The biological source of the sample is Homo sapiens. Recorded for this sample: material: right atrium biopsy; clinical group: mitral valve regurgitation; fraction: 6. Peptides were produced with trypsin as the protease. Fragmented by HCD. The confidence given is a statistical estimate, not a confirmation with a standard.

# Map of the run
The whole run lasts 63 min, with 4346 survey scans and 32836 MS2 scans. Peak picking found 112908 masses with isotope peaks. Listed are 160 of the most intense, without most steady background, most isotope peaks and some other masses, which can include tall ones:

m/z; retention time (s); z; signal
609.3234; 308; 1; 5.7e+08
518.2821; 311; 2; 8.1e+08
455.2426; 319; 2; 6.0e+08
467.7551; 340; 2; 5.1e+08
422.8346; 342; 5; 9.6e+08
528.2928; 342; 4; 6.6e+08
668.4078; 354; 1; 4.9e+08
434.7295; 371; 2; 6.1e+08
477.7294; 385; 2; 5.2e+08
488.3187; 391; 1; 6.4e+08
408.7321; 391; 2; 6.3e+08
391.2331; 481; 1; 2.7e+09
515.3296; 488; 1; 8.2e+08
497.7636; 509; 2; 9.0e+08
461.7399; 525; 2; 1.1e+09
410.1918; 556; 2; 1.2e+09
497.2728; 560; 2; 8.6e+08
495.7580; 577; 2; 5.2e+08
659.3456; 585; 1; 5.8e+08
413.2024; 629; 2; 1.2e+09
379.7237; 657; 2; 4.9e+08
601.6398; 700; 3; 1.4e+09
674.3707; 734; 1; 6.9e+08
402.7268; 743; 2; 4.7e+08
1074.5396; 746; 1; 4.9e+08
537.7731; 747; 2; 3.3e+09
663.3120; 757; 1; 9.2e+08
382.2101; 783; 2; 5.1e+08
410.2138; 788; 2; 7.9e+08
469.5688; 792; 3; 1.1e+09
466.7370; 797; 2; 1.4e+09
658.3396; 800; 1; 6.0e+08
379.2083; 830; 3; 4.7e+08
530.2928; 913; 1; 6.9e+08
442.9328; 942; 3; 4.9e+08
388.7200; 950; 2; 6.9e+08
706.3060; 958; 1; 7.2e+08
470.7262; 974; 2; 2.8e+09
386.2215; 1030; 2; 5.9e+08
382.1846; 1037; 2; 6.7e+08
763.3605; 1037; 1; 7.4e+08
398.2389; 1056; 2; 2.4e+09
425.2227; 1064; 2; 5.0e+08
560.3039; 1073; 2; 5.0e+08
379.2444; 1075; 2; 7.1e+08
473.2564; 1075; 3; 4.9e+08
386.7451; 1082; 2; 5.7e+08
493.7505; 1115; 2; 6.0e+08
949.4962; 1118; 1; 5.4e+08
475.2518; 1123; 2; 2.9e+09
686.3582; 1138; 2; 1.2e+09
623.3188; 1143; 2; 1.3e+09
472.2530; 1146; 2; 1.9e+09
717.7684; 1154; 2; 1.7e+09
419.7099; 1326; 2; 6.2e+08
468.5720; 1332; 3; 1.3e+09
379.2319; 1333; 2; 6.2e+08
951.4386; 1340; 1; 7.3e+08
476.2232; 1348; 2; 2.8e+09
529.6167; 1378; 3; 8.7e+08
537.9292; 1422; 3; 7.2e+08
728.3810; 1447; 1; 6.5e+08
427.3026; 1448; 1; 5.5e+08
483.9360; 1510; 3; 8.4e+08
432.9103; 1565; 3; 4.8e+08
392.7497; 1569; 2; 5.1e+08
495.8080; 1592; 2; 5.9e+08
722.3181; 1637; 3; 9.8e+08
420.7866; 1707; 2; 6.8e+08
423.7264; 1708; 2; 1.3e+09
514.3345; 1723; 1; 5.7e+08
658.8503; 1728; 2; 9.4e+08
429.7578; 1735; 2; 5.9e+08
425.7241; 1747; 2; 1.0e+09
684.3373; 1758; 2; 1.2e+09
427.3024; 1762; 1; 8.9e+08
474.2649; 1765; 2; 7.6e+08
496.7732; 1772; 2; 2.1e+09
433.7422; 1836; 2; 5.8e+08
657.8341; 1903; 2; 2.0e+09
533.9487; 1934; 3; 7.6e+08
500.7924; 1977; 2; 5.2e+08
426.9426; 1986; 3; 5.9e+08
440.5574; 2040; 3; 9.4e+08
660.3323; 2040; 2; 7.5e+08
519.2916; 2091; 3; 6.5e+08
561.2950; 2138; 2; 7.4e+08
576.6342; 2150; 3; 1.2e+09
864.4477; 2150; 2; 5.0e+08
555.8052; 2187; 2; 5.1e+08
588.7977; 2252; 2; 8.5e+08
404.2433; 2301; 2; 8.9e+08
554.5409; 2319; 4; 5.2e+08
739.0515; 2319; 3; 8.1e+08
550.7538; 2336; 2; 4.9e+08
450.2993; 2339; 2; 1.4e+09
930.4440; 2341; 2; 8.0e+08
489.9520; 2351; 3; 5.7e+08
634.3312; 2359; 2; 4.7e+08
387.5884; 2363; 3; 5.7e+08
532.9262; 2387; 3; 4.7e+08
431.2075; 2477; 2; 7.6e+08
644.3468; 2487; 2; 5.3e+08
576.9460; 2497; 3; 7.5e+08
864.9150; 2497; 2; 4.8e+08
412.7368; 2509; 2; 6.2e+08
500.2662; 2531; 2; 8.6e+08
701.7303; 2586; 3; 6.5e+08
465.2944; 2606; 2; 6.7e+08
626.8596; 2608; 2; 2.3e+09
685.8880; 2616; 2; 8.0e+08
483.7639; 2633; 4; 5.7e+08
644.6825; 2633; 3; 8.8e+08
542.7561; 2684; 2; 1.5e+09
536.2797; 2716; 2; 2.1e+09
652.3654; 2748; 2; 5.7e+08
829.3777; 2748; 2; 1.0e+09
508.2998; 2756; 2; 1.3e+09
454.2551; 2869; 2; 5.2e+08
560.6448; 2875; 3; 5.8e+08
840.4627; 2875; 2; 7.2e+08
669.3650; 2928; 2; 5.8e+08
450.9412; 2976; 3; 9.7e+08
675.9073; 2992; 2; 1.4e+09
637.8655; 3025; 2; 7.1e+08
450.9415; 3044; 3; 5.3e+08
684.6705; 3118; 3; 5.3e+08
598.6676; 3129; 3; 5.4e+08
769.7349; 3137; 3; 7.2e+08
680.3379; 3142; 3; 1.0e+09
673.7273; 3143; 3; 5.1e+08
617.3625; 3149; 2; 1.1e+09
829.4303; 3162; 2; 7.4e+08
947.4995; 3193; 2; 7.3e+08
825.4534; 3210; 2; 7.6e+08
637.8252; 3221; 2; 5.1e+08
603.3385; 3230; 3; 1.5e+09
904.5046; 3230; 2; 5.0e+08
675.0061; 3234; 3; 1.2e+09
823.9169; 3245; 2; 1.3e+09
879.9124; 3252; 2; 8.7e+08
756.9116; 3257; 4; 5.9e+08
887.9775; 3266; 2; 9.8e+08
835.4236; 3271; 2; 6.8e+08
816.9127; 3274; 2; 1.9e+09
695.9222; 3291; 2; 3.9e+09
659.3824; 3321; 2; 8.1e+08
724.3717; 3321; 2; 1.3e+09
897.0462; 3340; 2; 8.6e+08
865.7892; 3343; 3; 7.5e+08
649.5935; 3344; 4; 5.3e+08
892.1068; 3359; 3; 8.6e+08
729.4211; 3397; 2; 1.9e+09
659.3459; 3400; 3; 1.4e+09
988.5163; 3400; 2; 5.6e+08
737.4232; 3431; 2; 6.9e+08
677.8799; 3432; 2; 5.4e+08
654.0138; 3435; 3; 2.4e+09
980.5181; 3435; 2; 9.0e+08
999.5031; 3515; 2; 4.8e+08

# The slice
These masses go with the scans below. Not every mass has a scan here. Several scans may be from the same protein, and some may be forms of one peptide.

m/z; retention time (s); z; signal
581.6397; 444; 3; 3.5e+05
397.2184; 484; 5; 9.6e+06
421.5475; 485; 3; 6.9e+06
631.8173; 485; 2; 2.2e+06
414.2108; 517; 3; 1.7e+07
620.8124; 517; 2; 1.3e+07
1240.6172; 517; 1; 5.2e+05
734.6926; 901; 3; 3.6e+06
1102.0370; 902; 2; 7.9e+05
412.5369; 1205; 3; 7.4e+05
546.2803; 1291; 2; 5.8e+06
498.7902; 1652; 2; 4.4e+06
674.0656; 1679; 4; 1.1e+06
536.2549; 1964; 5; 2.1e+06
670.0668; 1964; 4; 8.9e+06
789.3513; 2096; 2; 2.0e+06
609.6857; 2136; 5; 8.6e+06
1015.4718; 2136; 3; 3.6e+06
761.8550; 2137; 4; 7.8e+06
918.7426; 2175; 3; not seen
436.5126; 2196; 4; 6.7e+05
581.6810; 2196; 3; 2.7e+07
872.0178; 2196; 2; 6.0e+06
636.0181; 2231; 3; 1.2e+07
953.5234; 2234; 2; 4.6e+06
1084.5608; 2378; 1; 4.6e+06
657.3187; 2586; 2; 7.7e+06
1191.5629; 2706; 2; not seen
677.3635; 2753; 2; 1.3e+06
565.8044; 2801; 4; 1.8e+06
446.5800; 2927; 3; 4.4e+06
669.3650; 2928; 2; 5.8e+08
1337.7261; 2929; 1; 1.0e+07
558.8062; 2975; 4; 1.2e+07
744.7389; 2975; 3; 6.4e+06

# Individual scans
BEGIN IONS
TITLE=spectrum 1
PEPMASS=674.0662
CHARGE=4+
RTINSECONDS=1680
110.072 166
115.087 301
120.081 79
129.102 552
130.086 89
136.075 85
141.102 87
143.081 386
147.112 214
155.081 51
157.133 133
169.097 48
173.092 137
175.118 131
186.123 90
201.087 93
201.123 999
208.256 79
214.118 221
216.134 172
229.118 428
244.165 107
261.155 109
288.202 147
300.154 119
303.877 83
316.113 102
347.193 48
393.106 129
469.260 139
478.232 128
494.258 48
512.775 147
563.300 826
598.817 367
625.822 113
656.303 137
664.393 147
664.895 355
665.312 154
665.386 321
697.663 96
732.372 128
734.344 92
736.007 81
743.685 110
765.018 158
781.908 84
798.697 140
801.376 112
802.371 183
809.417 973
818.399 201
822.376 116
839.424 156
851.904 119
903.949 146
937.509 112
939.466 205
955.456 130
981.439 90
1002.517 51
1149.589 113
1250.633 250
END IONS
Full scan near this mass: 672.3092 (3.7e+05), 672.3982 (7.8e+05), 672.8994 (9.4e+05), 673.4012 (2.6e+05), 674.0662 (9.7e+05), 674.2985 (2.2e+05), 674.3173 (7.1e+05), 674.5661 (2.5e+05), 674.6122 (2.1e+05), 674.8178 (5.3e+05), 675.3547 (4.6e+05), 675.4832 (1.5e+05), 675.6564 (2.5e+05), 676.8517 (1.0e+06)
Candidates:
* DLATSDIQM[+15.9949]VHHC[+57.0215]TIHGNTEELR, 0.99
Assignments: 110.072 = immonium H | 175.118 = y1 | 201.123 = a2 | 229.118 = b2 | 288.202 = y2 | 300.154 = b3 | 478.232 = y8 2+ | 656.303 = y11-H2O 2+ | 665.312 = y11 2+ | 697.663 = y17 3+ | 736.007 = y18 3+ | 765.018 = y19 3+ | 798.697 = y20 3+ | 801.376 = y7-NH3 | 802.371 = y13 2+ | 818.399 = y7 | 822.376 = y21 3+ | 851.904 = y14 2+ | 955.456 = y8

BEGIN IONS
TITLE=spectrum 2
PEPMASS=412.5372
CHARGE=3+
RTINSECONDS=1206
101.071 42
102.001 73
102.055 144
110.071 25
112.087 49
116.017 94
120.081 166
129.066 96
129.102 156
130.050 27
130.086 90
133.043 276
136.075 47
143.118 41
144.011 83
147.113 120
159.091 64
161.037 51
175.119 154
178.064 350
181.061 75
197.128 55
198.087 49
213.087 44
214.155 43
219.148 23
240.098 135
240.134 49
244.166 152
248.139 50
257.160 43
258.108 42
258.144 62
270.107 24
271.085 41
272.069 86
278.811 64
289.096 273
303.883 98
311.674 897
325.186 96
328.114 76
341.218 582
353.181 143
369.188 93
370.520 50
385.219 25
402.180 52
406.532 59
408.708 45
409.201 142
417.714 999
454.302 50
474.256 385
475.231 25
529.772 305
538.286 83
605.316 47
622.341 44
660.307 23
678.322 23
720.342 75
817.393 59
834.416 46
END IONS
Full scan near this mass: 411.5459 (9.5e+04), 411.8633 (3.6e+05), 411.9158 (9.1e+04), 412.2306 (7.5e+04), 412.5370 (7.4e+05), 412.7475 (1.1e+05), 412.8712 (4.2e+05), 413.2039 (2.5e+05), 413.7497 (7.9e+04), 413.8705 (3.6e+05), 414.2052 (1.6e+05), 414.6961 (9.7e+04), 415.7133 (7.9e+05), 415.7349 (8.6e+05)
Candidates:
* C[+57.0215]QLPDGSFRR, 0.99
Assignments: 101.071 = immonium Q | 112.087 = immonium R-NH3 | 120.081 = immonium F | 133.043 = a1 | 175.119 = y1 | 213.087 = int. PD | 270.107 = int. PDG | 271.085 = b2-H2O | 272.069 = b2-NH3 | 278.811 = y7 3+ | 289.096 = b2 | 311.674 = y5 2+ | 369.188 = y6 2+ | 402.180 = b3 | 406.532 = precursor-H2O 3+ | 408.708 = y7-H2O 2+ | 409.201 = y7-NH3 2+ | 417.714 = y7 2+ | 474.256 = y8 2+ | 529.772 = y9-NH3 2+ | 538.286 = y9 2+ | 605.316 = y5-NH3 | 622.341 = y5 | 660.307 = int. PDGSFR | 720.342 = y6-NH3 | 817.393 = y7-NH3 | 834.416 = y7

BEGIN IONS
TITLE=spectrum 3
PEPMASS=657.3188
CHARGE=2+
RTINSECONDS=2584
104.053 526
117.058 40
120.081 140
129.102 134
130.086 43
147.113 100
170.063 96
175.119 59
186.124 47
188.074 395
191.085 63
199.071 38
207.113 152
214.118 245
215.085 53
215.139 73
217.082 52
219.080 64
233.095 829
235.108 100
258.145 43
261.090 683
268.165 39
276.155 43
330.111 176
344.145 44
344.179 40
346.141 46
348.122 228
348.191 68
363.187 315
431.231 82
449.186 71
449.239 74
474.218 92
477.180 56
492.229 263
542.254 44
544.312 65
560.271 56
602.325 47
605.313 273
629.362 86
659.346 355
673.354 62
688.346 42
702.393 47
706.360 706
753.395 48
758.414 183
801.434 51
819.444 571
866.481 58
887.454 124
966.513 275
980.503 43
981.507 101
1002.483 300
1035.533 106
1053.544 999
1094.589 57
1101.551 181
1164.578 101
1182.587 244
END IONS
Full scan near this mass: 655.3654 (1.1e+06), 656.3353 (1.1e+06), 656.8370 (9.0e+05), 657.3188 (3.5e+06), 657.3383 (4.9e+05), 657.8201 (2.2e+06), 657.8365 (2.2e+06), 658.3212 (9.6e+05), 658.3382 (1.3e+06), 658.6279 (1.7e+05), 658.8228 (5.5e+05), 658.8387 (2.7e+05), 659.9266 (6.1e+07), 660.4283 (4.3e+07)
Candidates:
* MESFLTLESEK, 0.99
Assignments: 104.053 = immonium M | 120.081 = immonium F | 129.102 = y1-H2O | 130.086 = y1-NH3 | 147.113 = y1 | 199.071 = int. ES-H2O | 207.113 = int. SF-CO | 215.139 = int. LT | 217.082 = int. ES | 233.095 = a2 | 235.108 = int. SF | 258.145 = y2-H2O | 261.090 = b2 | 276.155 = y2 | 330.111 = b3-H2O | 344.179 = int. TLE | 348.122 = b3 | 348.191 = int. SFL | 363.187 = y3 | 449.239 = int. SFLT | 474.218 = y4-H2O | 477.180 = b4-H2O | 492.229 = y4 | 605.313 = y5 | 688.346 = y6-H2O | 706.360 = y6 | 801.434 = y7-H2O | 819.444 = y7 | 966.513 = y8 | 1035.533 = y9-H2O | 1053.544 = y9 | 1164.578 = y10-H2O | 1182.587 = y10
Probable co-eluting peptide: VNVDEVGGEALGR (2+, m/z 657.84): 175.119 = y1 | 214.118 = b2 | 602.325 = y6 | 659.346 = y7 | 758.414 = y8 | 887.454 = y9 | 1002.483 = y10 | 1101.551 = y11

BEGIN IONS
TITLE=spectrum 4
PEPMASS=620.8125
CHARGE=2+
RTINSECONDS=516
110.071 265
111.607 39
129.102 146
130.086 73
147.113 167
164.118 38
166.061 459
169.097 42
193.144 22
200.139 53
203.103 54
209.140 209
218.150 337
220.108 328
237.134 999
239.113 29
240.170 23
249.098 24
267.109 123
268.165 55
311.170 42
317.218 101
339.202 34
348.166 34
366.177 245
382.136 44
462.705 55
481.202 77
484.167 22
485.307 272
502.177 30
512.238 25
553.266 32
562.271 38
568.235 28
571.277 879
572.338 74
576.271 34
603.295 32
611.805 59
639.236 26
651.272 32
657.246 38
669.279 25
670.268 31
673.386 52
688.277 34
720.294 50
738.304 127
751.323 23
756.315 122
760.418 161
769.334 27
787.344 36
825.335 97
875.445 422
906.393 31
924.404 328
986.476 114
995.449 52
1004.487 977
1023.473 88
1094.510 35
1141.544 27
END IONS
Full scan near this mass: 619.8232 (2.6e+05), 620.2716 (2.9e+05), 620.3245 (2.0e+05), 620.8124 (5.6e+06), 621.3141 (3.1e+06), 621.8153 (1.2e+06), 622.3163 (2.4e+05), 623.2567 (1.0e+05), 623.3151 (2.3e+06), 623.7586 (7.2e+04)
Candidates:
* VHEDSTSPAVAK, 0.99
Assignments: 110.071 = immonium H | 129.102 = y1-H2O | 130.086 = y1-NH3 | 147.113 = y1 | 169.097 = int. PA | 200.139 = y2-H2O | 209.140 = a2 | 218.150 = y2 | 237.134 = b2 | 239.113 = int. HE-CO | 249.098 = int. HE-H2O | 267.109 = int. HE | 268.165 = int. PAV | 317.218 = y3 | 339.202 = int. PAVA | 348.166 = b3-H2O | 366.177 = b3 | 382.136 = int. HED | 462.705 = b9 2+ | 481.202 = b4 | 485.307 = y5 | 512.238 = b10 2+ | 562.271 = y11-H2O 2+ | 568.235 = b5 | 571.277 = y11 2+ | 572.338 = y6 | 611.805 = precursor-H2O 2+ | 651.272 = b6-H2O | 669.279 = b6 | 673.386 = y7 | 738.304 = b7-H2O | 756.315 = b7 | 760.418 = y8 | 875.445 = y9 | 906.393 = b9-H2O | 924.404 = b9 | 986.476 = y10-H2O | 1004.487 = y10 | 1023.473 = b10 | 1094.510 = b11 | 1141.544 = y11

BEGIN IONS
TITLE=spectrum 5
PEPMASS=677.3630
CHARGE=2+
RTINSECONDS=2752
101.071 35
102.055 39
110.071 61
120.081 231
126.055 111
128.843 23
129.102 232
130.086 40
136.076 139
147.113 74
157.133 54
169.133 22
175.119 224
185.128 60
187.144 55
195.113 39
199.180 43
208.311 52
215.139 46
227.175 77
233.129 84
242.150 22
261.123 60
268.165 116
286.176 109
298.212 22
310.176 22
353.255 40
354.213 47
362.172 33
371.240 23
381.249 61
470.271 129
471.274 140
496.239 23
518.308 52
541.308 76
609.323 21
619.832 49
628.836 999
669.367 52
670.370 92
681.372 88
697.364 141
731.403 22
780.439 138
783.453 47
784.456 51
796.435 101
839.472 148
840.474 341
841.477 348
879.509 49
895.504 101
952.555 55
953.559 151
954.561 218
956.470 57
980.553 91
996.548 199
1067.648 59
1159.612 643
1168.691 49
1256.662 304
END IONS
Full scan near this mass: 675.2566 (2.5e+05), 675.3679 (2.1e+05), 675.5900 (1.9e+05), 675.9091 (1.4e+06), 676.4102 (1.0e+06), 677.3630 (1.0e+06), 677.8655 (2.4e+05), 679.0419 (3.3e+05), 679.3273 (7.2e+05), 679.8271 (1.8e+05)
Candidates: unassigned

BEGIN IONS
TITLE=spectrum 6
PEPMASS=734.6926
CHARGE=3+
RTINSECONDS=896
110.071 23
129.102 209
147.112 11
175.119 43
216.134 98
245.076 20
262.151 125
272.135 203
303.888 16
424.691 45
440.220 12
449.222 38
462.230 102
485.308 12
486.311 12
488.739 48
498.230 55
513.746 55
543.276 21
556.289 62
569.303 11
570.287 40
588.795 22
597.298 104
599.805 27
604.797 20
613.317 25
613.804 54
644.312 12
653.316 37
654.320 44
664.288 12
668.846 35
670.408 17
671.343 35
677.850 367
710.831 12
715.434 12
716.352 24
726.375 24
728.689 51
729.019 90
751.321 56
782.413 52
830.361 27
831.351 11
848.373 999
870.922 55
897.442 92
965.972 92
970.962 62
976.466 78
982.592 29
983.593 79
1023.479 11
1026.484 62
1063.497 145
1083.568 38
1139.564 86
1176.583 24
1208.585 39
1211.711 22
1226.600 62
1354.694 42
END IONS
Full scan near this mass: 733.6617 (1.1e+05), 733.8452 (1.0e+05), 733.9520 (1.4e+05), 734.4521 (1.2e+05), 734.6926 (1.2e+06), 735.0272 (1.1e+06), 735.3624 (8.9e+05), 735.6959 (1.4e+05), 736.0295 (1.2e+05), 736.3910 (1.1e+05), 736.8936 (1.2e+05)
Candidates:
* RDPEVGKDELSKPSSDAESR, 0.99
Assignments: 175.119 = y1 | 216.134 = int. SK | 245.076 = int. DE | 262.151 = y2 | 272.135 = b2 | 424.691 = y8 2+ | 440.220 = b8-H2O 2+ | 449.222 = b8 2+ | 462.230 = y4 | 488.739 = y9 2+ | 498.230 = b4 | 513.746 = b9 2+ | 569.303 = a5 | 570.287 = b10 2+ | 588.795 = y11 2+ | 597.298 = b5 | 604.797 = b11-H2O 2+ | 613.804 = b11 2+ | 644.312 = y12-H2O 2+ | 653.316 = y12 2+ | 654.320 = b6 | 664.288 = y6 | 668.846 = b12-H2O 2+ | 677.850 = b12 2+ | 710.831 = y13 2+ | 726.375 = b13 2+ | 728.689 = precursor-H2O 3+ | 729.019 = precursor-NH3 3+ | 751.321 = y7 | 782.413 = b7 | 830.361 = y8-H2O | 831.351 = y8-NH3 | 848.373 = y8 | 870.922 = b16 2+ | 897.442 = b8 | 965.972 = y18 2+ | 970.962 = b18 2+ | 976.466 = y9 | 1023.479 = y19 2+ | 1026.484 = b9 | 1063.497 = y10 | 1139.564 = b10 | 1176.583 = y11 | 1208.585 = b11-H2O | 1226.600 = b11 | 1354.694 = b12

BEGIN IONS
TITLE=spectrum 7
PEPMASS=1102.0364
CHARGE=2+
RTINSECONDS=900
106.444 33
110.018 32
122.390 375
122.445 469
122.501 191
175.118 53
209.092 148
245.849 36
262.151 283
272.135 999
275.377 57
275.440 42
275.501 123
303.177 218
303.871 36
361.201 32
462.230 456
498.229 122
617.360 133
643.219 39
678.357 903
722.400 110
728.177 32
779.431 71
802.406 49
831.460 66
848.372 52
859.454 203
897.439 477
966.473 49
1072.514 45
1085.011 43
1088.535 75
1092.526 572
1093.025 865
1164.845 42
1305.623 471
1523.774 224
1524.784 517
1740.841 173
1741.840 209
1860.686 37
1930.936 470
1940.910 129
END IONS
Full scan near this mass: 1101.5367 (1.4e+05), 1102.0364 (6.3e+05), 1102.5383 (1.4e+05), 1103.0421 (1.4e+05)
Candidates:
* RDPEVGKDELSKPSSDAESR selected as M+1, 0.90
Assignments: 175.118 = y1 | 262.151 = y2 | 272.135 = b2 | 462.230 = y4 | 498.229 = b4 | 848.372 = y8 | 897.439 = b8 | 1092.526 = precursor-H2O 2+ | 1093.025 = precursor-NH3 2+ | 1305.623 = y12 | 1740.841 = b16 | 1741.840 = b16 isotope | 1930.936 = y18 | 1940.910 = b18

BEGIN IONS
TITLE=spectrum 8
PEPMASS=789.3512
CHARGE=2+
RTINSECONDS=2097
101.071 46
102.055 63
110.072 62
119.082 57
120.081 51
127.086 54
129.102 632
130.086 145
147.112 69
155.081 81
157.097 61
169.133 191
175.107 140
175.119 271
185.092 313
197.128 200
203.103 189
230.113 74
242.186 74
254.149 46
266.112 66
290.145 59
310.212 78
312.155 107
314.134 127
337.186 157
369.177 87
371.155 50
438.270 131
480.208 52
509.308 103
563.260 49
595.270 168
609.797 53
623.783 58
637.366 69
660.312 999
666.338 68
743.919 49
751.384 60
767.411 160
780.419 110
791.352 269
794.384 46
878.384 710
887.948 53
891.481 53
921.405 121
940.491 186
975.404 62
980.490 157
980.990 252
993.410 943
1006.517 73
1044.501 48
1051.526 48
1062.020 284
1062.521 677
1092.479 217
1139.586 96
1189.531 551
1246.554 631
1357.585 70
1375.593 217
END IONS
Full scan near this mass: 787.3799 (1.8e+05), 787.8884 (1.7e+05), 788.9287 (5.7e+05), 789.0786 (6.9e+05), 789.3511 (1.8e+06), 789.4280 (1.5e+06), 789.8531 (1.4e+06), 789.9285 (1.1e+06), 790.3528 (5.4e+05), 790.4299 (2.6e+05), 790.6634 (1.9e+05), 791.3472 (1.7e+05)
Candidates:
* TTEGPVDSMPC[+57.0215]LDR, 0.99
Assignments: 102.055 = immonium E | 127.086 = int. GP-CO | 155.081 = int. GP | 169.133 = int. PV-CO | 175.107 = a2 | 175.119 = y1 | 185.092 = b2-H2O | 197.128 = int. PV | 203.103 = b2 | 254.149 = int. GPV | 290.145 = y2 | 312.155 = int. PVD | 314.134 = b3-H2O | 369.177 = int. GPVD | 371.155 = b4-H2O | 563.260 = y4 | 595.270 = y10 2+ | 623.783 = y11 2+ | 660.312 = y5 | 791.352 = y6 | 878.384 = y7 | 975.404 = y8-H2O | 993.410 = y8 | 1092.479 = y9 | 1189.531 = y10 | 1246.554 = y11 | 1357.585 = y12-H2O | 1375.593 = y12

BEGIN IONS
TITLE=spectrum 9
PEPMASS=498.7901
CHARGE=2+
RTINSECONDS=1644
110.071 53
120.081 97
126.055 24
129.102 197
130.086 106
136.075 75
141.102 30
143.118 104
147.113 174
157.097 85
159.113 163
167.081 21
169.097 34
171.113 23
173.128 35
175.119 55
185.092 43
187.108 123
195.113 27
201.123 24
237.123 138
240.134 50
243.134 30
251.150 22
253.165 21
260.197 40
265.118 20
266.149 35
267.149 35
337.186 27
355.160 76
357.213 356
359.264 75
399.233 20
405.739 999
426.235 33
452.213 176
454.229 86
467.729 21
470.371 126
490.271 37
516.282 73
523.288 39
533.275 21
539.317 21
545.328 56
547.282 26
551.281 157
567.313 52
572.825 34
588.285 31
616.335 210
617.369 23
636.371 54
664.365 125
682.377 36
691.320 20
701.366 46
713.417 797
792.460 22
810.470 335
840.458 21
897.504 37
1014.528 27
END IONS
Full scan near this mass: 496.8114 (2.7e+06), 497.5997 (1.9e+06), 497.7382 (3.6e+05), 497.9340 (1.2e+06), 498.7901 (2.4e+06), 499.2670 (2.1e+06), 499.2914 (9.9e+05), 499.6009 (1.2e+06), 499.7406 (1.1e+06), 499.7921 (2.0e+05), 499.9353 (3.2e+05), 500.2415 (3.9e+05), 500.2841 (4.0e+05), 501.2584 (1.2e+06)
Candidates:
* VSPPAADVLK, 0.99
Assignments: 129.102 = y1-H2O | 130.086 = y1-NH3 | 147.113 = y1 | 157.097 = int. SP-CO | 159.113 = a2 | 167.081 = int. SP-H2O | 169.097 = b2-H2O | 185.092 = int. SP | 187.108 = b2 | 195.113 = int. PP | 240.134 = int. PAA | 260.197 = y2 | 266.149 = b3-H2O | 337.186 = int. PPAA | 355.160 = int. PAAD | 357.213 = y7 2+ | 359.264 = y3 | 405.739 = y8 2+ | 452.213 = int. PPAAD | 454.229 = int. PAADV | 490.271 = precursor-NH3 2+ | 523.288 = b6 | 545.328 = y5 | 551.281 = int. PPAADV | 567.313 = int. PAADVL | 713.417 = y7 | 792.460 = y8-H2O | 810.470 = y8 | 897.504 = y9

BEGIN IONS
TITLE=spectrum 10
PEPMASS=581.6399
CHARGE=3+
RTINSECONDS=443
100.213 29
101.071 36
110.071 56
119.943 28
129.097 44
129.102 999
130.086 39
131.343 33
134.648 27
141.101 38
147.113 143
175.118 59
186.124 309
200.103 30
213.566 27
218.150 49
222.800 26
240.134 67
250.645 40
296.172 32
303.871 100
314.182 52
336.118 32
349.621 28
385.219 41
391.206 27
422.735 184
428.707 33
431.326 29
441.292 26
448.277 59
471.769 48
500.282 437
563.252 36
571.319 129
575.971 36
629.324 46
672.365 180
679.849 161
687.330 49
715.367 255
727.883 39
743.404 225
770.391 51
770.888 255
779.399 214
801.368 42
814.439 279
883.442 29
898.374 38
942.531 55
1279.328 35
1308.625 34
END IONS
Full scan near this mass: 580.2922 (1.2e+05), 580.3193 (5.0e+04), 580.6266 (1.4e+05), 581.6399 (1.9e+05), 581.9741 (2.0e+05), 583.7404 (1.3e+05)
Candidates:
* GKQATGEEKAATAPGAGAK, 0.99
Assignments: 101.071 = immonium Q | 129.102 = y1-H2O | 130.086 = y1-NH3 | 147.113 = y1 | 186.124 = b2 | 200.103 = int. QA | 218.150 = y2 | 250.645 = y6 2+ | 296.172 = b3-H2O | 314.182 = b3 | 385.219 = b4 | 471.769 = y11 2+ | 500.282 = y6 | 571.319 = y7 | 629.324 = y14 2+ | 672.365 = y8 | 679.849 = y15 2+ | 715.367 = y16 2+ | 743.404 = y9 | 770.391 = y17-H2O 2+ | 770.888 = y17-NH3 2+ | 779.399 = y17 2+ | 801.368 = b8 | 814.439 = y10 | 942.531 = y11

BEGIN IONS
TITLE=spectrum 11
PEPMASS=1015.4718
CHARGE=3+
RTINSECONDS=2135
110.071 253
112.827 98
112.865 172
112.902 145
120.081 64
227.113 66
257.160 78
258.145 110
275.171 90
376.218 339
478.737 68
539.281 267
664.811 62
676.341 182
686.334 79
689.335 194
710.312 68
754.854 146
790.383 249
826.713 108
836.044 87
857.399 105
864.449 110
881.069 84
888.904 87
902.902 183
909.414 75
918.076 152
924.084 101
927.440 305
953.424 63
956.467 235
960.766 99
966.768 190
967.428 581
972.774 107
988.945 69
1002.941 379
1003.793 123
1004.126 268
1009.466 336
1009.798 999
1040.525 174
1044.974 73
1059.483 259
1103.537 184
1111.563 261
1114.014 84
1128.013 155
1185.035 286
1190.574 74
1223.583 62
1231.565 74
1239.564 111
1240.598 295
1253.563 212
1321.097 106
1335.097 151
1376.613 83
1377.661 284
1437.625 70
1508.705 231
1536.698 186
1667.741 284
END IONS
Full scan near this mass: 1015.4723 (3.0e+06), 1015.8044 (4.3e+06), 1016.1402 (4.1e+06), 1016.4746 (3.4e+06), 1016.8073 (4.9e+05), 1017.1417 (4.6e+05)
Candidates:
* SRWQQGNVFSC[+57.0215]SVMHEALHNHYTQK, 0.99
Assignments: 110.071 = immonium H | 120.081 = immonium F | 227.113 = b2-NH3 | 257.160 = y2-H2O | 258.145 = y2-NH3 | 275.171 = y2 | 376.218 = y3 | 478.737 = b8 2+ | 539.281 = y4 | 676.341 = y5 | 686.334 = b5 | 689.335 = y11 2+ | 710.312 = b12-H2O 2+ | 754.854 = y12 2+ | 790.383 = y6 | 857.399 = b7 | 902.902 = b15 2+ | 927.440 = y7 | 956.467 = b8 | 967.428 = b16 2+ | 1002.941 = b17 2+ | 1009.466 = precursor-H2O 3+ | 1009.798 = precursor-NH3 3+ | 1040.525 = y8 | 1044.974 = y17 2+ | 1059.483 = b18 2+ | 1103.537 = b9 | 1111.563 = y9 | 1128.013 = b19 2+ | 1185.035 = b20 2+ | 1190.574 = b10 | 1223.583 = y10-NH3 | 1240.598 = y10 | 1253.563 = b21 2+ | 1335.097 = b22 2+ | 1376.613 = b23-H2O 2+ | 1377.661 = y11 | 1437.625 = b12 | 1508.705 = y12 | 1536.698 = b13 | 1667.741 = b14

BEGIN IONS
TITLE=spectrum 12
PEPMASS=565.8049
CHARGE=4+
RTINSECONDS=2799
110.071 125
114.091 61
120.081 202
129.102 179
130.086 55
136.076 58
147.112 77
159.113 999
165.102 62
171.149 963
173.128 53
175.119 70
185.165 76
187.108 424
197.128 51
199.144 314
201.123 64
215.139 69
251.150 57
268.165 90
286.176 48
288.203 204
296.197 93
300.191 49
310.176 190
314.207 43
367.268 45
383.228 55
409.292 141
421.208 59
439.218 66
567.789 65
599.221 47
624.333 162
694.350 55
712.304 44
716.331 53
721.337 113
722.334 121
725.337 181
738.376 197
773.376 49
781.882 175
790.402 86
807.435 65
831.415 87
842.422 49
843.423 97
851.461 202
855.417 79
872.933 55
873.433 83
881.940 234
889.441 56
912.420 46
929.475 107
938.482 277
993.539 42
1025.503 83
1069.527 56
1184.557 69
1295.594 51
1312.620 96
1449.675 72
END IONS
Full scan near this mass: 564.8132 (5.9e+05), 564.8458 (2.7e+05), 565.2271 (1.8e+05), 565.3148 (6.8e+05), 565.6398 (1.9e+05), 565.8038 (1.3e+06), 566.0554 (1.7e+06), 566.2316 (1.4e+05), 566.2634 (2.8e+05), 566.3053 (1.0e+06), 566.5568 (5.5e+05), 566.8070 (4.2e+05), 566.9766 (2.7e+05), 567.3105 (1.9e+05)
Candidates:
* VVSVLTVLHQDW[+31.9898]LNGKEYK, 0.90
Assignments: 110.071 = immonium H | 129.102 = y1-H2O | 130.086 = y1-NH3 | 136.076 = immonium Y | 147.112 = y1 | 159.113 = int. VS-CO | 171.149 = a2 | 173.128 = int. TV-CO | 187.108 = int. VS | 197.128 = int. LT-H2O | 199.144 = b2 | 201.123 = int. TV | 215.139 = int. LT | 251.150 = int. LH | 268.165 = b3-H2O | 286.176 = b3 | 296.197 = int. VLT-H2O | 300.191 = int. SVL | 310.176 = y2 | 314.207 = int. VLT | 421.208 = y3-H2O | 439.218 = y3 | 599.221 = int. HQDW[+31.9898] | 624.333 = y5 | 716.331 = y11-H2O 2+ | 725.337 = y11 2+ | 738.376 = y6 | 773.376 = y12-NH3 2+ | 781.882 = y12 2+ | 831.415 = y13 2+ | 851.461 = y7 | 872.933 = y14-H2O 2+ | 873.433 = y14-NH3 2+ | 881.940 = y14 2+ | 929.475 = y15-H2O 2+ | 938.482 = y15 2+ | 1069.527 = y8 | 1184.557 = y9 | 1295.594 = y10-NH3 | 1312.620 = y10 | 1449.675 = y11

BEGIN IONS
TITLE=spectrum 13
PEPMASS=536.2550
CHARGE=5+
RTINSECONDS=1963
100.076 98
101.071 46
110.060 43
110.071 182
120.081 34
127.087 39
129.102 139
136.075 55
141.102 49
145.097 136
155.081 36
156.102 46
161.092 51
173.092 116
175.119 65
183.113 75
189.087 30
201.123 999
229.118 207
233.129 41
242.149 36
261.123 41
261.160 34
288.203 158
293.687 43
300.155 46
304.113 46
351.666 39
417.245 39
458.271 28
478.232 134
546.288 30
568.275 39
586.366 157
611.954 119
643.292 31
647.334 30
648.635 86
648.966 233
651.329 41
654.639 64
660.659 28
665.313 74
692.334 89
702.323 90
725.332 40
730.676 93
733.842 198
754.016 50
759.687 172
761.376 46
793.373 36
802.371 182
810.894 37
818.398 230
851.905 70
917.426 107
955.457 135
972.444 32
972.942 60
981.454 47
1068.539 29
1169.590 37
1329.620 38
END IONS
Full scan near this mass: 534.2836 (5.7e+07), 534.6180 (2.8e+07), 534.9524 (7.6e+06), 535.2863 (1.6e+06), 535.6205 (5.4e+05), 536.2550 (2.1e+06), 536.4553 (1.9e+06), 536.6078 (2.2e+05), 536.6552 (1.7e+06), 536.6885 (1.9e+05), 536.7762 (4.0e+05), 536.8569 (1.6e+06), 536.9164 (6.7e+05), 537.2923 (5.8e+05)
Compared with scan 1, the neutral mass is about 16.00 Da lighter. The peaks in common include scan 1's y1, y2, y7, y8, y8 2+, y11 2+, y13 2+ and y14 2+. Shifted by that mass, divided by the ion's charge: that scan's y17 3+ to 692.334, y18 3+ to 730.676, y19 3+ to 759.687, y20 3+ to 793.373.
Candidates:
* DLATSDIQMVHHC[+57.0215]TIHGNTEELR, 0.99
Assignments: 101.071 = immonium Q | 110.071 = immonium H | 145.097 = int. AT-CO | 155.081 = int. AT-H2O | 161.092 = int. TS-CO | 173.092 = int. AT | 175.119 = y1 | 189.087 = int. TS | 201.123 = a2 | 229.118 = b2 | 242.149 = int. IQ | 288.203 = y2 | 300.155 = b3 | 304.113 = int. TSD | 417.245 = y3 | 478.232 = y8 2+ | 546.288 = y4 | 568.275 = y14 3+ | 611.954 = y15 3+ | 647.334 = y5 | 654.639 = y16 3+ | 665.313 = y11 2+ | 692.334 = y17 3+ | 725.332 = y12-NH3 2+ | 730.676 = y18 3+ | 733.842 = y12 2+ | 759.687 = y19 3+ | 761.376 = y6 | 793.373 = y20 3+ | 802.371 = y13 2+ | 818.398 = y7 | 851.905 = y14 2+ | 917.426 = y15 2+ | 955.457 = y8 | 972.444 = y16-H2O 2+ | 972.942 = y16-NH3 2+ | 981.454 = y16 2+ | 1068.539 = y9 | 1169.590 = y10 | 1329.620 = y11

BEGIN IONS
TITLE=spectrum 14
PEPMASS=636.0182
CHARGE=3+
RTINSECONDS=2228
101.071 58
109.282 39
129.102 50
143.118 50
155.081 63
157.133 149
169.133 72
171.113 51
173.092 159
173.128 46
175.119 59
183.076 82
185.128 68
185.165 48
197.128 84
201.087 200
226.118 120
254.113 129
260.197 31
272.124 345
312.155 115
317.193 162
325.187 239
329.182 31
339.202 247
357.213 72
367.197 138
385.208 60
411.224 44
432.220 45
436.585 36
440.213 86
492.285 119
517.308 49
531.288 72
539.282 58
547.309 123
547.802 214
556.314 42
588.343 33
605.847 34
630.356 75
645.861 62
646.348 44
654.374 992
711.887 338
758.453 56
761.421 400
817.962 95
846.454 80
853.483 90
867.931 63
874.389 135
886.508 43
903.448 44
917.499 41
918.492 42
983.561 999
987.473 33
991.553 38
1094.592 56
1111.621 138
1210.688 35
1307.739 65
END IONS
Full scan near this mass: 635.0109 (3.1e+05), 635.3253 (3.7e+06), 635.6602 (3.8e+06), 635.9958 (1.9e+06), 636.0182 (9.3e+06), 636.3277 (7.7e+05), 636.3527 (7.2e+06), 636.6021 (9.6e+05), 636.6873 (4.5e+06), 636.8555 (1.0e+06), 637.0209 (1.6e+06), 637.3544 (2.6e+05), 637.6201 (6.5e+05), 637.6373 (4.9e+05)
Candidates:
* EAAIVDPVQPQKVVDAAR, 0.99
Assignments: 101.071 = immonium Q | 157.133 = int. AI-CO | 169.133 = int. PV-CO | 173.092 = a2 | 175.119 = y1 | 183.076 = b2-H2O | 185.128 = int. AI | 197.128 = int. PV | 201.087 = b2 | 226.118 = int. QP | 254.113 = b3-H2O | 272.124 = b3 | 312.155 = int. VDP | 317.193 = y3 | 325.187 = int. PVQ | 357.213 = a4 | 367.197 = b4-H2O | 385.208 = b4 | 411.224 = int. VDPV | 432.220 = y4 | 440.213 = int. DPVQ | 492.285 = y9 2+ | 531.288 = y5 | 547.309 = y10-H2O 2+ | 547.802 = y10-NH3 2+ | 556.314 = y10 2+ | 605.847 = y11 2+ | 630.356 = y6 | 645.861 = y12-NH3 2+ | 654.374 = y12 2+ | 711.887 = y13 2+ | 758.453 = y7 | 761.421 = y14 2+ | 817.962 = y15 2+ | 853.483 = y16 2+ | 886.508 = y8 | 983.561 = y9 | 1094.592 = y10-NH3 | 1111.621 = y10 | 1210.688 = y11 | 1307.739 = y12
Probable co-eluting peptide: VASERDTDIASLQEELK (3+, m/z 635.33): 171.113 = b2 | 260.197 = y2 | 846.454 = y7 | 874.389 = b8 | 917.499 = y8 | 987.473 = b9

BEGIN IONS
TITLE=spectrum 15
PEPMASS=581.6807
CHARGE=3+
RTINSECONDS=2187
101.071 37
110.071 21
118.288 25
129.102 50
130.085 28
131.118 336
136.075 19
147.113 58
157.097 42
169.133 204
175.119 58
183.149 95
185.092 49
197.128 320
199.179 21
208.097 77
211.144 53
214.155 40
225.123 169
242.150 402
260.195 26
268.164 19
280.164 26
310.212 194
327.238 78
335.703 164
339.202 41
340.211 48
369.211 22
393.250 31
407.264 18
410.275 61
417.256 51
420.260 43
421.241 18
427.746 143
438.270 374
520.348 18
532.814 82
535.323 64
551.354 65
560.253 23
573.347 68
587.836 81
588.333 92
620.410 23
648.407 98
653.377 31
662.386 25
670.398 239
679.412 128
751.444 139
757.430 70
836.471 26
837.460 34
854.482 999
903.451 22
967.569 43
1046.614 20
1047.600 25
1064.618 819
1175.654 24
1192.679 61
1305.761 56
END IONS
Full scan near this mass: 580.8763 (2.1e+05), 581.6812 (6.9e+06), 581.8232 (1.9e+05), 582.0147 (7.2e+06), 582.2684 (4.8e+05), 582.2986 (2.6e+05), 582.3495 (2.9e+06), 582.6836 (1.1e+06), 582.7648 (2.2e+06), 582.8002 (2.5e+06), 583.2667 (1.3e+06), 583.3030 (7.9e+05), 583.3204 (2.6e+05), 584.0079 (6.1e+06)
Candidates:
* LQPVLQPLPSPGVGGKR, 0.99
Assignments: 101.071 = immonium Q | 129.102 = int. GV-CO | 157.097 = int. GV | 169.133 = int. PV-CO | 175.119 = y1 | 183.149 = int. PL-CO | 185.092 = int. PS | 197.128 = int. PV | 211.144 = int. PL | 214.155 = a2 | 225.123 = b2-NH3 | 242.150 = b2 | 310.212 = int. PVL | 335.703 = y7 2+ | 339.202 = b3 | 410.275 = a4 | 417.256 = y4 | 420.260 = b4-H2O | 421.241 = b4-NH3 | 427.746 = y9 2+ | 438.270 = b4 | 532.814 = y11 2+ | 535.323 = int. PVLQP | 551.354 = b5 | 573.347 = y6 | 587.836 = y12-H2O 2+ | 588.333 = y12-NH3 2+ | 648.407 = int. PVLQPL | 662.386 = b6-NH3 | 670.398 = y7 | 679.412 = b6 | 751.444 = y15 2+ | 757.430 = y8 | 836.471 = y9-H2O | 837.460 = y9-NH3 | 854.482 = y9 | 967.569 = y10 | 1046.614 = y11-H2O | 1047.600 = y11-NH3 | 1064.618 = y11 | 1175.654 = y12-NH3 | 1192.679 = y12 | 1305.761 = y13

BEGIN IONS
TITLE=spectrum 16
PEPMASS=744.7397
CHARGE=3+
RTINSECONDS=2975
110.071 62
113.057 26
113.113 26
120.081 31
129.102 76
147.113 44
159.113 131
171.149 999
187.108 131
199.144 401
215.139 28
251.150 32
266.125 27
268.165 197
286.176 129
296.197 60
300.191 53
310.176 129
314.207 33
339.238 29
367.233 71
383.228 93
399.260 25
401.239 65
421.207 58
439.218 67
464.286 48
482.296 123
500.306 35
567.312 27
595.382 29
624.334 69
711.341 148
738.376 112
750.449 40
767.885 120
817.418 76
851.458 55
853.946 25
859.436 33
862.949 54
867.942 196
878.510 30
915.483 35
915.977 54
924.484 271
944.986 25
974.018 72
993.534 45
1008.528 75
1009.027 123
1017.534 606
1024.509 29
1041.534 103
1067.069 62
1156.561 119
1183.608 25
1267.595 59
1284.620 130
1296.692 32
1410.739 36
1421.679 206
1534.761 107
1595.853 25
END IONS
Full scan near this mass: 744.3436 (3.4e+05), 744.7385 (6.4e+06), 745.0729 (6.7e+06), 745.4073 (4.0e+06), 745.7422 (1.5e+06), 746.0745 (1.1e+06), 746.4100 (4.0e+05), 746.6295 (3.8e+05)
Against scan 12, this peptide measures about 27.99 Da lighter. The peaks in common include scan 12's b2, b3, y1, y2, y3, y5, y6 and y7. Moved by the same mass, divided by the ion's charge: that scan's y8 to 1041.534, y9 to 1156.561, y10 to 1284.620, y11 to 1421.679, y11 2+ to 711.341.
Candidates:
* VVSVLTVLHQDW[+3.9949]LNGKEYK, 0.90
Assignments: 110.071 = immonium H | 129.102 = y1-H2O | 147.113 = y1 | 159.113 = int. VS-CO | 171.149 = a2 | 187.108 = int. VS | 199.144 = b2 | 215.139 = int. LT | 251.150 = int. LH | 266.125 = int. HQ | 268.165 = b3-H2O | 286.176 = b3 | 296.197 = int. VLT-H2O | 300.191 = int. SVL | 310.176 = y2 | 314.207 = int. VLT | 367.233 = b4-H2O | 399.260 = int. VSVL | 401.239 = int. SVLT | 421.207 = y3-H2O | 439.218 = y3 | 567.312 = y4 | 624.334 = y5 | 711.341 = y11 2+ | 738.376 = y6 | 767.885 = y12 2+ | 817.418 = y13 2+ | 851.458 = y7 | 859.436 = y14-NH3 2+ | 867.942 = y14 2+ | 915.483 = y15-H2O 2+ | 915.977 = y15-NH3 2+ | 924.484 = y15 2+ | 974.018 = y16 2+ | 1008.528 = y17-H2O 2+ | 1009.027 = y17-NH3 2+ | 1017.534 = y17 2+ | 1024.509 = y8-NH3 | 1041.534 = y8 | 1067.069 = y18 2+ | 1156.561 = y9 | 1267.595 = y10-NH3 | 1284.620 = y10 | 1421.679 = y11 | 1534.761 = y12

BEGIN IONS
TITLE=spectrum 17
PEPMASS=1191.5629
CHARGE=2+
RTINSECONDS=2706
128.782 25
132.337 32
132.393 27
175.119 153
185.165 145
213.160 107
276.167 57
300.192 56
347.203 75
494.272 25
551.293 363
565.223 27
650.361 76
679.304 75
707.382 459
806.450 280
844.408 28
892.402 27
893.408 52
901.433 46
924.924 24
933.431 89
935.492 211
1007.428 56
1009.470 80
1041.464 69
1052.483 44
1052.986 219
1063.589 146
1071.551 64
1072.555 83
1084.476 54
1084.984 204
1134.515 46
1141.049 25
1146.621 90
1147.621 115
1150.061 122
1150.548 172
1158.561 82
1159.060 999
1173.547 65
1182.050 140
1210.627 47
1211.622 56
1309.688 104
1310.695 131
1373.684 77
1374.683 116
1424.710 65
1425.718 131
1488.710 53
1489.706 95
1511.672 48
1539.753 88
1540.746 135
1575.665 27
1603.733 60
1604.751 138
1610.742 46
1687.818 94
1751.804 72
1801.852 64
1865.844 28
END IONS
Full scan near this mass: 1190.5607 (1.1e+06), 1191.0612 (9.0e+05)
Candidates: no peptide assigned
Seems to contain ions of: LVSSENFDDYM[+15.9949]KEVGVGFATR (2+, m/z 1190.56): 175.119 = y1 | 213.160 = b2 | 276.167 = y2 | 300.192 = b3 | 347.203 = y3 | 494.272 = y4 | 551.293 = y5 | 650.361 = y6 | 707.382 = y7 | 806.450 = y8 | 892.402 = b8 | 935.492 = y9 | 1007.428 = b9 | 1063.589 = y10 | 1210.627 = y11 | 1373.684 = y12 | 1488.710 = y13 | 1603.733 = y14

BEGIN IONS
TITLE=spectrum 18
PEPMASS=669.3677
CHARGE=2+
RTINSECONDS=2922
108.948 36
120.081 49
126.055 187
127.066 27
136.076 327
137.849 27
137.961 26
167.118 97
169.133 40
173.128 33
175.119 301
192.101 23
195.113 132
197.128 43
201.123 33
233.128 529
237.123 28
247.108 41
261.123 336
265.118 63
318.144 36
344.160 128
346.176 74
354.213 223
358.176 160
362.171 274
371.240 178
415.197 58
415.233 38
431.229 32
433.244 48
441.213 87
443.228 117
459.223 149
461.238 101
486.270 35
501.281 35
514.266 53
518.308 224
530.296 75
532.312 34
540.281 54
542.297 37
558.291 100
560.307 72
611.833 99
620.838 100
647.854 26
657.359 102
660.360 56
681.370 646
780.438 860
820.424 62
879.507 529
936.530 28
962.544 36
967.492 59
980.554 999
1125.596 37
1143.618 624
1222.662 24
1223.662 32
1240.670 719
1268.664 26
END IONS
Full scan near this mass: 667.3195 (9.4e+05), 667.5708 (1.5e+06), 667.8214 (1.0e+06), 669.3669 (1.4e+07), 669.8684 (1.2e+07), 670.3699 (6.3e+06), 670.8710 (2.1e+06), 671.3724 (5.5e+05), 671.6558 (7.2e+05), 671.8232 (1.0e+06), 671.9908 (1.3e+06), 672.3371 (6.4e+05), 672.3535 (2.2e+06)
Candidates:
* PPYTVVYFPVR, 0.99
Assignments: 120.081 = immonium F | 136.076 = immonium Y | 167.118 = a2 | 169.133 = int. PV-CO | 173.128 = int. TV-CO | 175.119 = y1 | 195.113 = b2 | 197.128 = int. PV | 201.123 = int. TV | 233.128 = int. PY-CO | 237.123 = int. YT-CO | 247.108 = int. YT-H2O | 261.123 = int. PY | 265.118 = int. YT | 344.160 = int. PYT-H2O | 354.213 = y3-NH3 | 358.176 = b3 | 362.171 = int. PYT | 371.240 = y3 | 431.229 = a4 | 441.213 = b4-H2O | 459.223 = b4 | 461.238 = int. PYTV | 501.281 = y4-NH3 | 518.308 = y4 | 530.296 = a5 | 540.281 = b5-H2O | 558.291 = b5 | 560.307 = int. PYTVV | 611.833 = y10-H2O 2+ | 620.838 = y10 2+ | 657.359 = b6 | 660.360 = precursor-H2O 2+ | 681.370 = y5 | 780.438 = y6 | 820.424 = b7 | 879.507 = y7 | 962.544 = y8-H2O | 967.492 = b8 | 980.554 = y8 | 1143.618 = y9 | 1222.662 = y10-H2O | 1223.662 = y10-H2O isotope | 1240.670 = y10

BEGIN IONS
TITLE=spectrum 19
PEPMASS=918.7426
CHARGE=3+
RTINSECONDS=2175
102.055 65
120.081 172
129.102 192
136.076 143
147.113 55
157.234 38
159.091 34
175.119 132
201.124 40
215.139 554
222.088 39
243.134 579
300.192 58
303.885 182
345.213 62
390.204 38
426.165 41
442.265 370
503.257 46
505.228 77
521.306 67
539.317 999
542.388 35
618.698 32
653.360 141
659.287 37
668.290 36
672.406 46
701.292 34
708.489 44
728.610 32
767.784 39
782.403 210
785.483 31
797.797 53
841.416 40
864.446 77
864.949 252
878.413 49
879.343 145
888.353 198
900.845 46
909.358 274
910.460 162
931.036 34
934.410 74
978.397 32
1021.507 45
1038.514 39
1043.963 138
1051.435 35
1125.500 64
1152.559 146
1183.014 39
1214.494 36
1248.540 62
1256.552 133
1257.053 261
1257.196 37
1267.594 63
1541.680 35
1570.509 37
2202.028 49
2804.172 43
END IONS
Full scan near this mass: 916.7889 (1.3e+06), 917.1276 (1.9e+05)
Candidates:
* LEFDYSEDKSSWDNQQENPPPTK, 0.99
Assignments: 102.055 = immonium E | 120.081 = immonium F | 129.102 = y1-H2O | 136.076 = immonium Y | 147.113 = y1 | 159.091 = immonium W | 215.139 = a2 | 243.134 = b2 | 345.213 = y3 | 390.204 = b3 | 426.165 = int. FDY | 442.265 = y4 | 505.228 = b4 | 521.306 = y5-H2O | 539.317 = y5 | 653.360 = y6 | 668.290 = b5 | 782.403 = y7 | 878.413 = y15 2+ | 910.460 = y8 | 978.397 = b16-NH3 2+ | 1038.514 = y9 | 1043.963 = y18 2+ | 1051.435 = b17 2+ | 1125.500 = y19 2+ | 1152.559 = y10 | 1183.014 = y20 2+ | 1256.552 = y21 2+ | 1257.053 = y21 2+ isotope | 1267.594 = y11

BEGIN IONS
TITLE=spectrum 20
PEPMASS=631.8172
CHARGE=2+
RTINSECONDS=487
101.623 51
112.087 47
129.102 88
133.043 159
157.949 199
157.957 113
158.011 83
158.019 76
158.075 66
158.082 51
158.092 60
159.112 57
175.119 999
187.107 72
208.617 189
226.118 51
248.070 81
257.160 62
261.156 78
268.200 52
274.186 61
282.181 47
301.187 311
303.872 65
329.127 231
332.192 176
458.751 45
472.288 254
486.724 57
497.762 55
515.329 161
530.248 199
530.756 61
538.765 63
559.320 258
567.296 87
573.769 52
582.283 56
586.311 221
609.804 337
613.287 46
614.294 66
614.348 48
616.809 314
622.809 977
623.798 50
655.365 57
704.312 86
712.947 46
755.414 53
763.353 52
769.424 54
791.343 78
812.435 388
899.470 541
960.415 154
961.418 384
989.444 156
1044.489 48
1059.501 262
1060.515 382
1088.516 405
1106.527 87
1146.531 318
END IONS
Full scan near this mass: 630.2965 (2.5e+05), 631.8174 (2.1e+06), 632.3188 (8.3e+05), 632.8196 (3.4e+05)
Candidates:
* VSC[+57.0215]SGGRSPTVR, 0.99
Assignments: 112.087 = immonium R-NH3 | 133.043 = immonium C(cam) | 158.092 = y1-NH3 | 159.112 = a2 | 175.119 = y1 | 187.107 = b2 | 248.070 = int. SC[+57.0215] | 257.160 = y2-NH3 | 274.186 = y2 | 329.127 = b3-H2O | 458.751 = y9 2+ | 472.288 = y4 | 530.248 = y10-NH3 2+ | 538.765 = y10 2+ | 559.320 = y5 | 573.769 = y11-NH3 2+ | 582.283 = y11 2+ | 622.809 = precursor-H2O 2+ | 704.312 = b7 | 755.414 = y7-NH3 | 763.353 = a8 | 791.343 = b8 | 812.435 = y8-NH3 | 899.470 = y9-NH3 | 989.444 = b10 | 1059.501 = y10-NH3 | 1060.515 = a11 | 1088.516 = b11 | 1146.531 = y11-NH3

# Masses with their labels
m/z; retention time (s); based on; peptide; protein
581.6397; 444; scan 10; GKQATGEEKAATAPGAGAK; TACC2
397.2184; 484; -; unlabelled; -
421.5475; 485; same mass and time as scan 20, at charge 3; VSC[+57.0215]SGGRSPTVR; COL6A3
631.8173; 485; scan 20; VSC[+57.0215]SGGRSPTVR; COL6A3
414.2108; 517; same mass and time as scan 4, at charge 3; VHEDSTSPAVAK; TACC2
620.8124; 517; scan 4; VHEDSTSPAVAK; TACC2
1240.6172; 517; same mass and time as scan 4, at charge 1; VHEDSTSPAVAK; TACC2
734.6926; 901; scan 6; RDPEVGKDELSKPSSDAESR; TACC2
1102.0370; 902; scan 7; RDPEVGKDELSKPSSDAESR selected as M+1; TACC2
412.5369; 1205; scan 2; C[+57.0215]QLPDGSFRR; SNRNP200
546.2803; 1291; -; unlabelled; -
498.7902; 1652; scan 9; VSPPAADVLK; TACC2
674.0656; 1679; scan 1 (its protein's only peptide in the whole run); DLATSDIQM[+15.9949]VHHC[+57.0215]TIHGNTEELR; SGCA (rests on one peptide)
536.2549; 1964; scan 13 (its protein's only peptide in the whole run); DLATSDIQMVHHC[+57.0215]TIHGNTEELR; SGCA (rests on one peptide)
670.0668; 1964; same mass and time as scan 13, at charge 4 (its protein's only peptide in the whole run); DLATSDIQMVHHC[+57.0215]TIHGNTEELR; SGCA (rests on one peptide)
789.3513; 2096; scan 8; TTEGPVDSMPC[+57.0215]LDR; TACC2
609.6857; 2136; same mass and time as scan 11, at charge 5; SRWQQGNVFSC[+57.0215]SVMHEALHNHYTQK; Immunoglobulin gamma-1 heavy chain (P0DOX5) (or a close relative)
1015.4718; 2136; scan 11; SRWQQGNVFSC[+57.0215]SVMHEALHNHYTQK; Immunoglobulin gamma-1 heavy chain (P0DOX5) (or a close relative)
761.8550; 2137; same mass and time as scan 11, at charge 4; SRWQQGNVFSC[+57.0215]SVMHEALHNHYTQK; Immunoglobulin gamma-1 heavy chain (P0DOX5) (or a close relative)
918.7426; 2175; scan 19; LEFDYSEDKSSWDNQQENPPPTK; TACC2
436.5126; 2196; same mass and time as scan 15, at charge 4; LQPVLQPLPSPGVGGKR; COL6A3
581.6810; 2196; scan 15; LQPVLQPLPSPGVGGKR; COL6A3
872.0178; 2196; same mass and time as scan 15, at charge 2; LQPVLQPLPSPGVGGKR; COL6A3
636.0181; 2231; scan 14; EAAIVDPVQPQKVVDAAR; HAGH
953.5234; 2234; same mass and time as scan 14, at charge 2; EAAIVDPVQPQKVVDAAR; HAGH
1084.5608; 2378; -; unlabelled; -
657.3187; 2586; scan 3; MESFLTLESEK; TACC2
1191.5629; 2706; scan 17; unlabelled; -
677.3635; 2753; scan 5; unlabelled; -
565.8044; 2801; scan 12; VVSVLTVLHQDW[+31.9898]LNGKEYK; Immunoglobulin gamma-1 heavy chain (P0DOX5) (or a close relative)
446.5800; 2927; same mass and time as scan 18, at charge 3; PPYTVVYFPVR; GSTP1
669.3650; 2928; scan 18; PPYTVVYFPVR; GSTP1
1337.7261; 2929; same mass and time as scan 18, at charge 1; PPYTVVYFPVR; GSTP1
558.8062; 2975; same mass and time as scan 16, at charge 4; VVSVLTVLHQDW[+3.9949]LNGKEYK; Immunoglobulin gamma-1 heavy chain (P0DOX5) (or a close relative)
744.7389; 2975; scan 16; VVSVLTVLHQDW[+3.9949]LNGKEYK; Immunoglobulin gamma-1 heavy chain (P0DOX5) (or a close relative)

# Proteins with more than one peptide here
- Scans 3, 4, 6, 7, 8, 9, 10 and 19: 7 peptides of Transforming acidic coiled-coil-containing protein 2 (TACC2, O95359). These scans cover residues 555-566, 606-625, 710-720, 961-970, 1318-1331, 1338-1356 and 2265-2287 of its 2948 residues.
- Scans 11, 12 and 16: 2 peptides of Immunoglobulin gamma-1 heavy chain (P0DOX5). These scans cover residues 304-322 and 417-441 of its 449 residues. Each could also come from a close relative.
- Scans 15 and 20: 2 peptides of Collagen alpha-3(VI) chain (COL6A3, P12111). These scans cover residues 1216-1232 and 1875-1886 of its 3177 residues.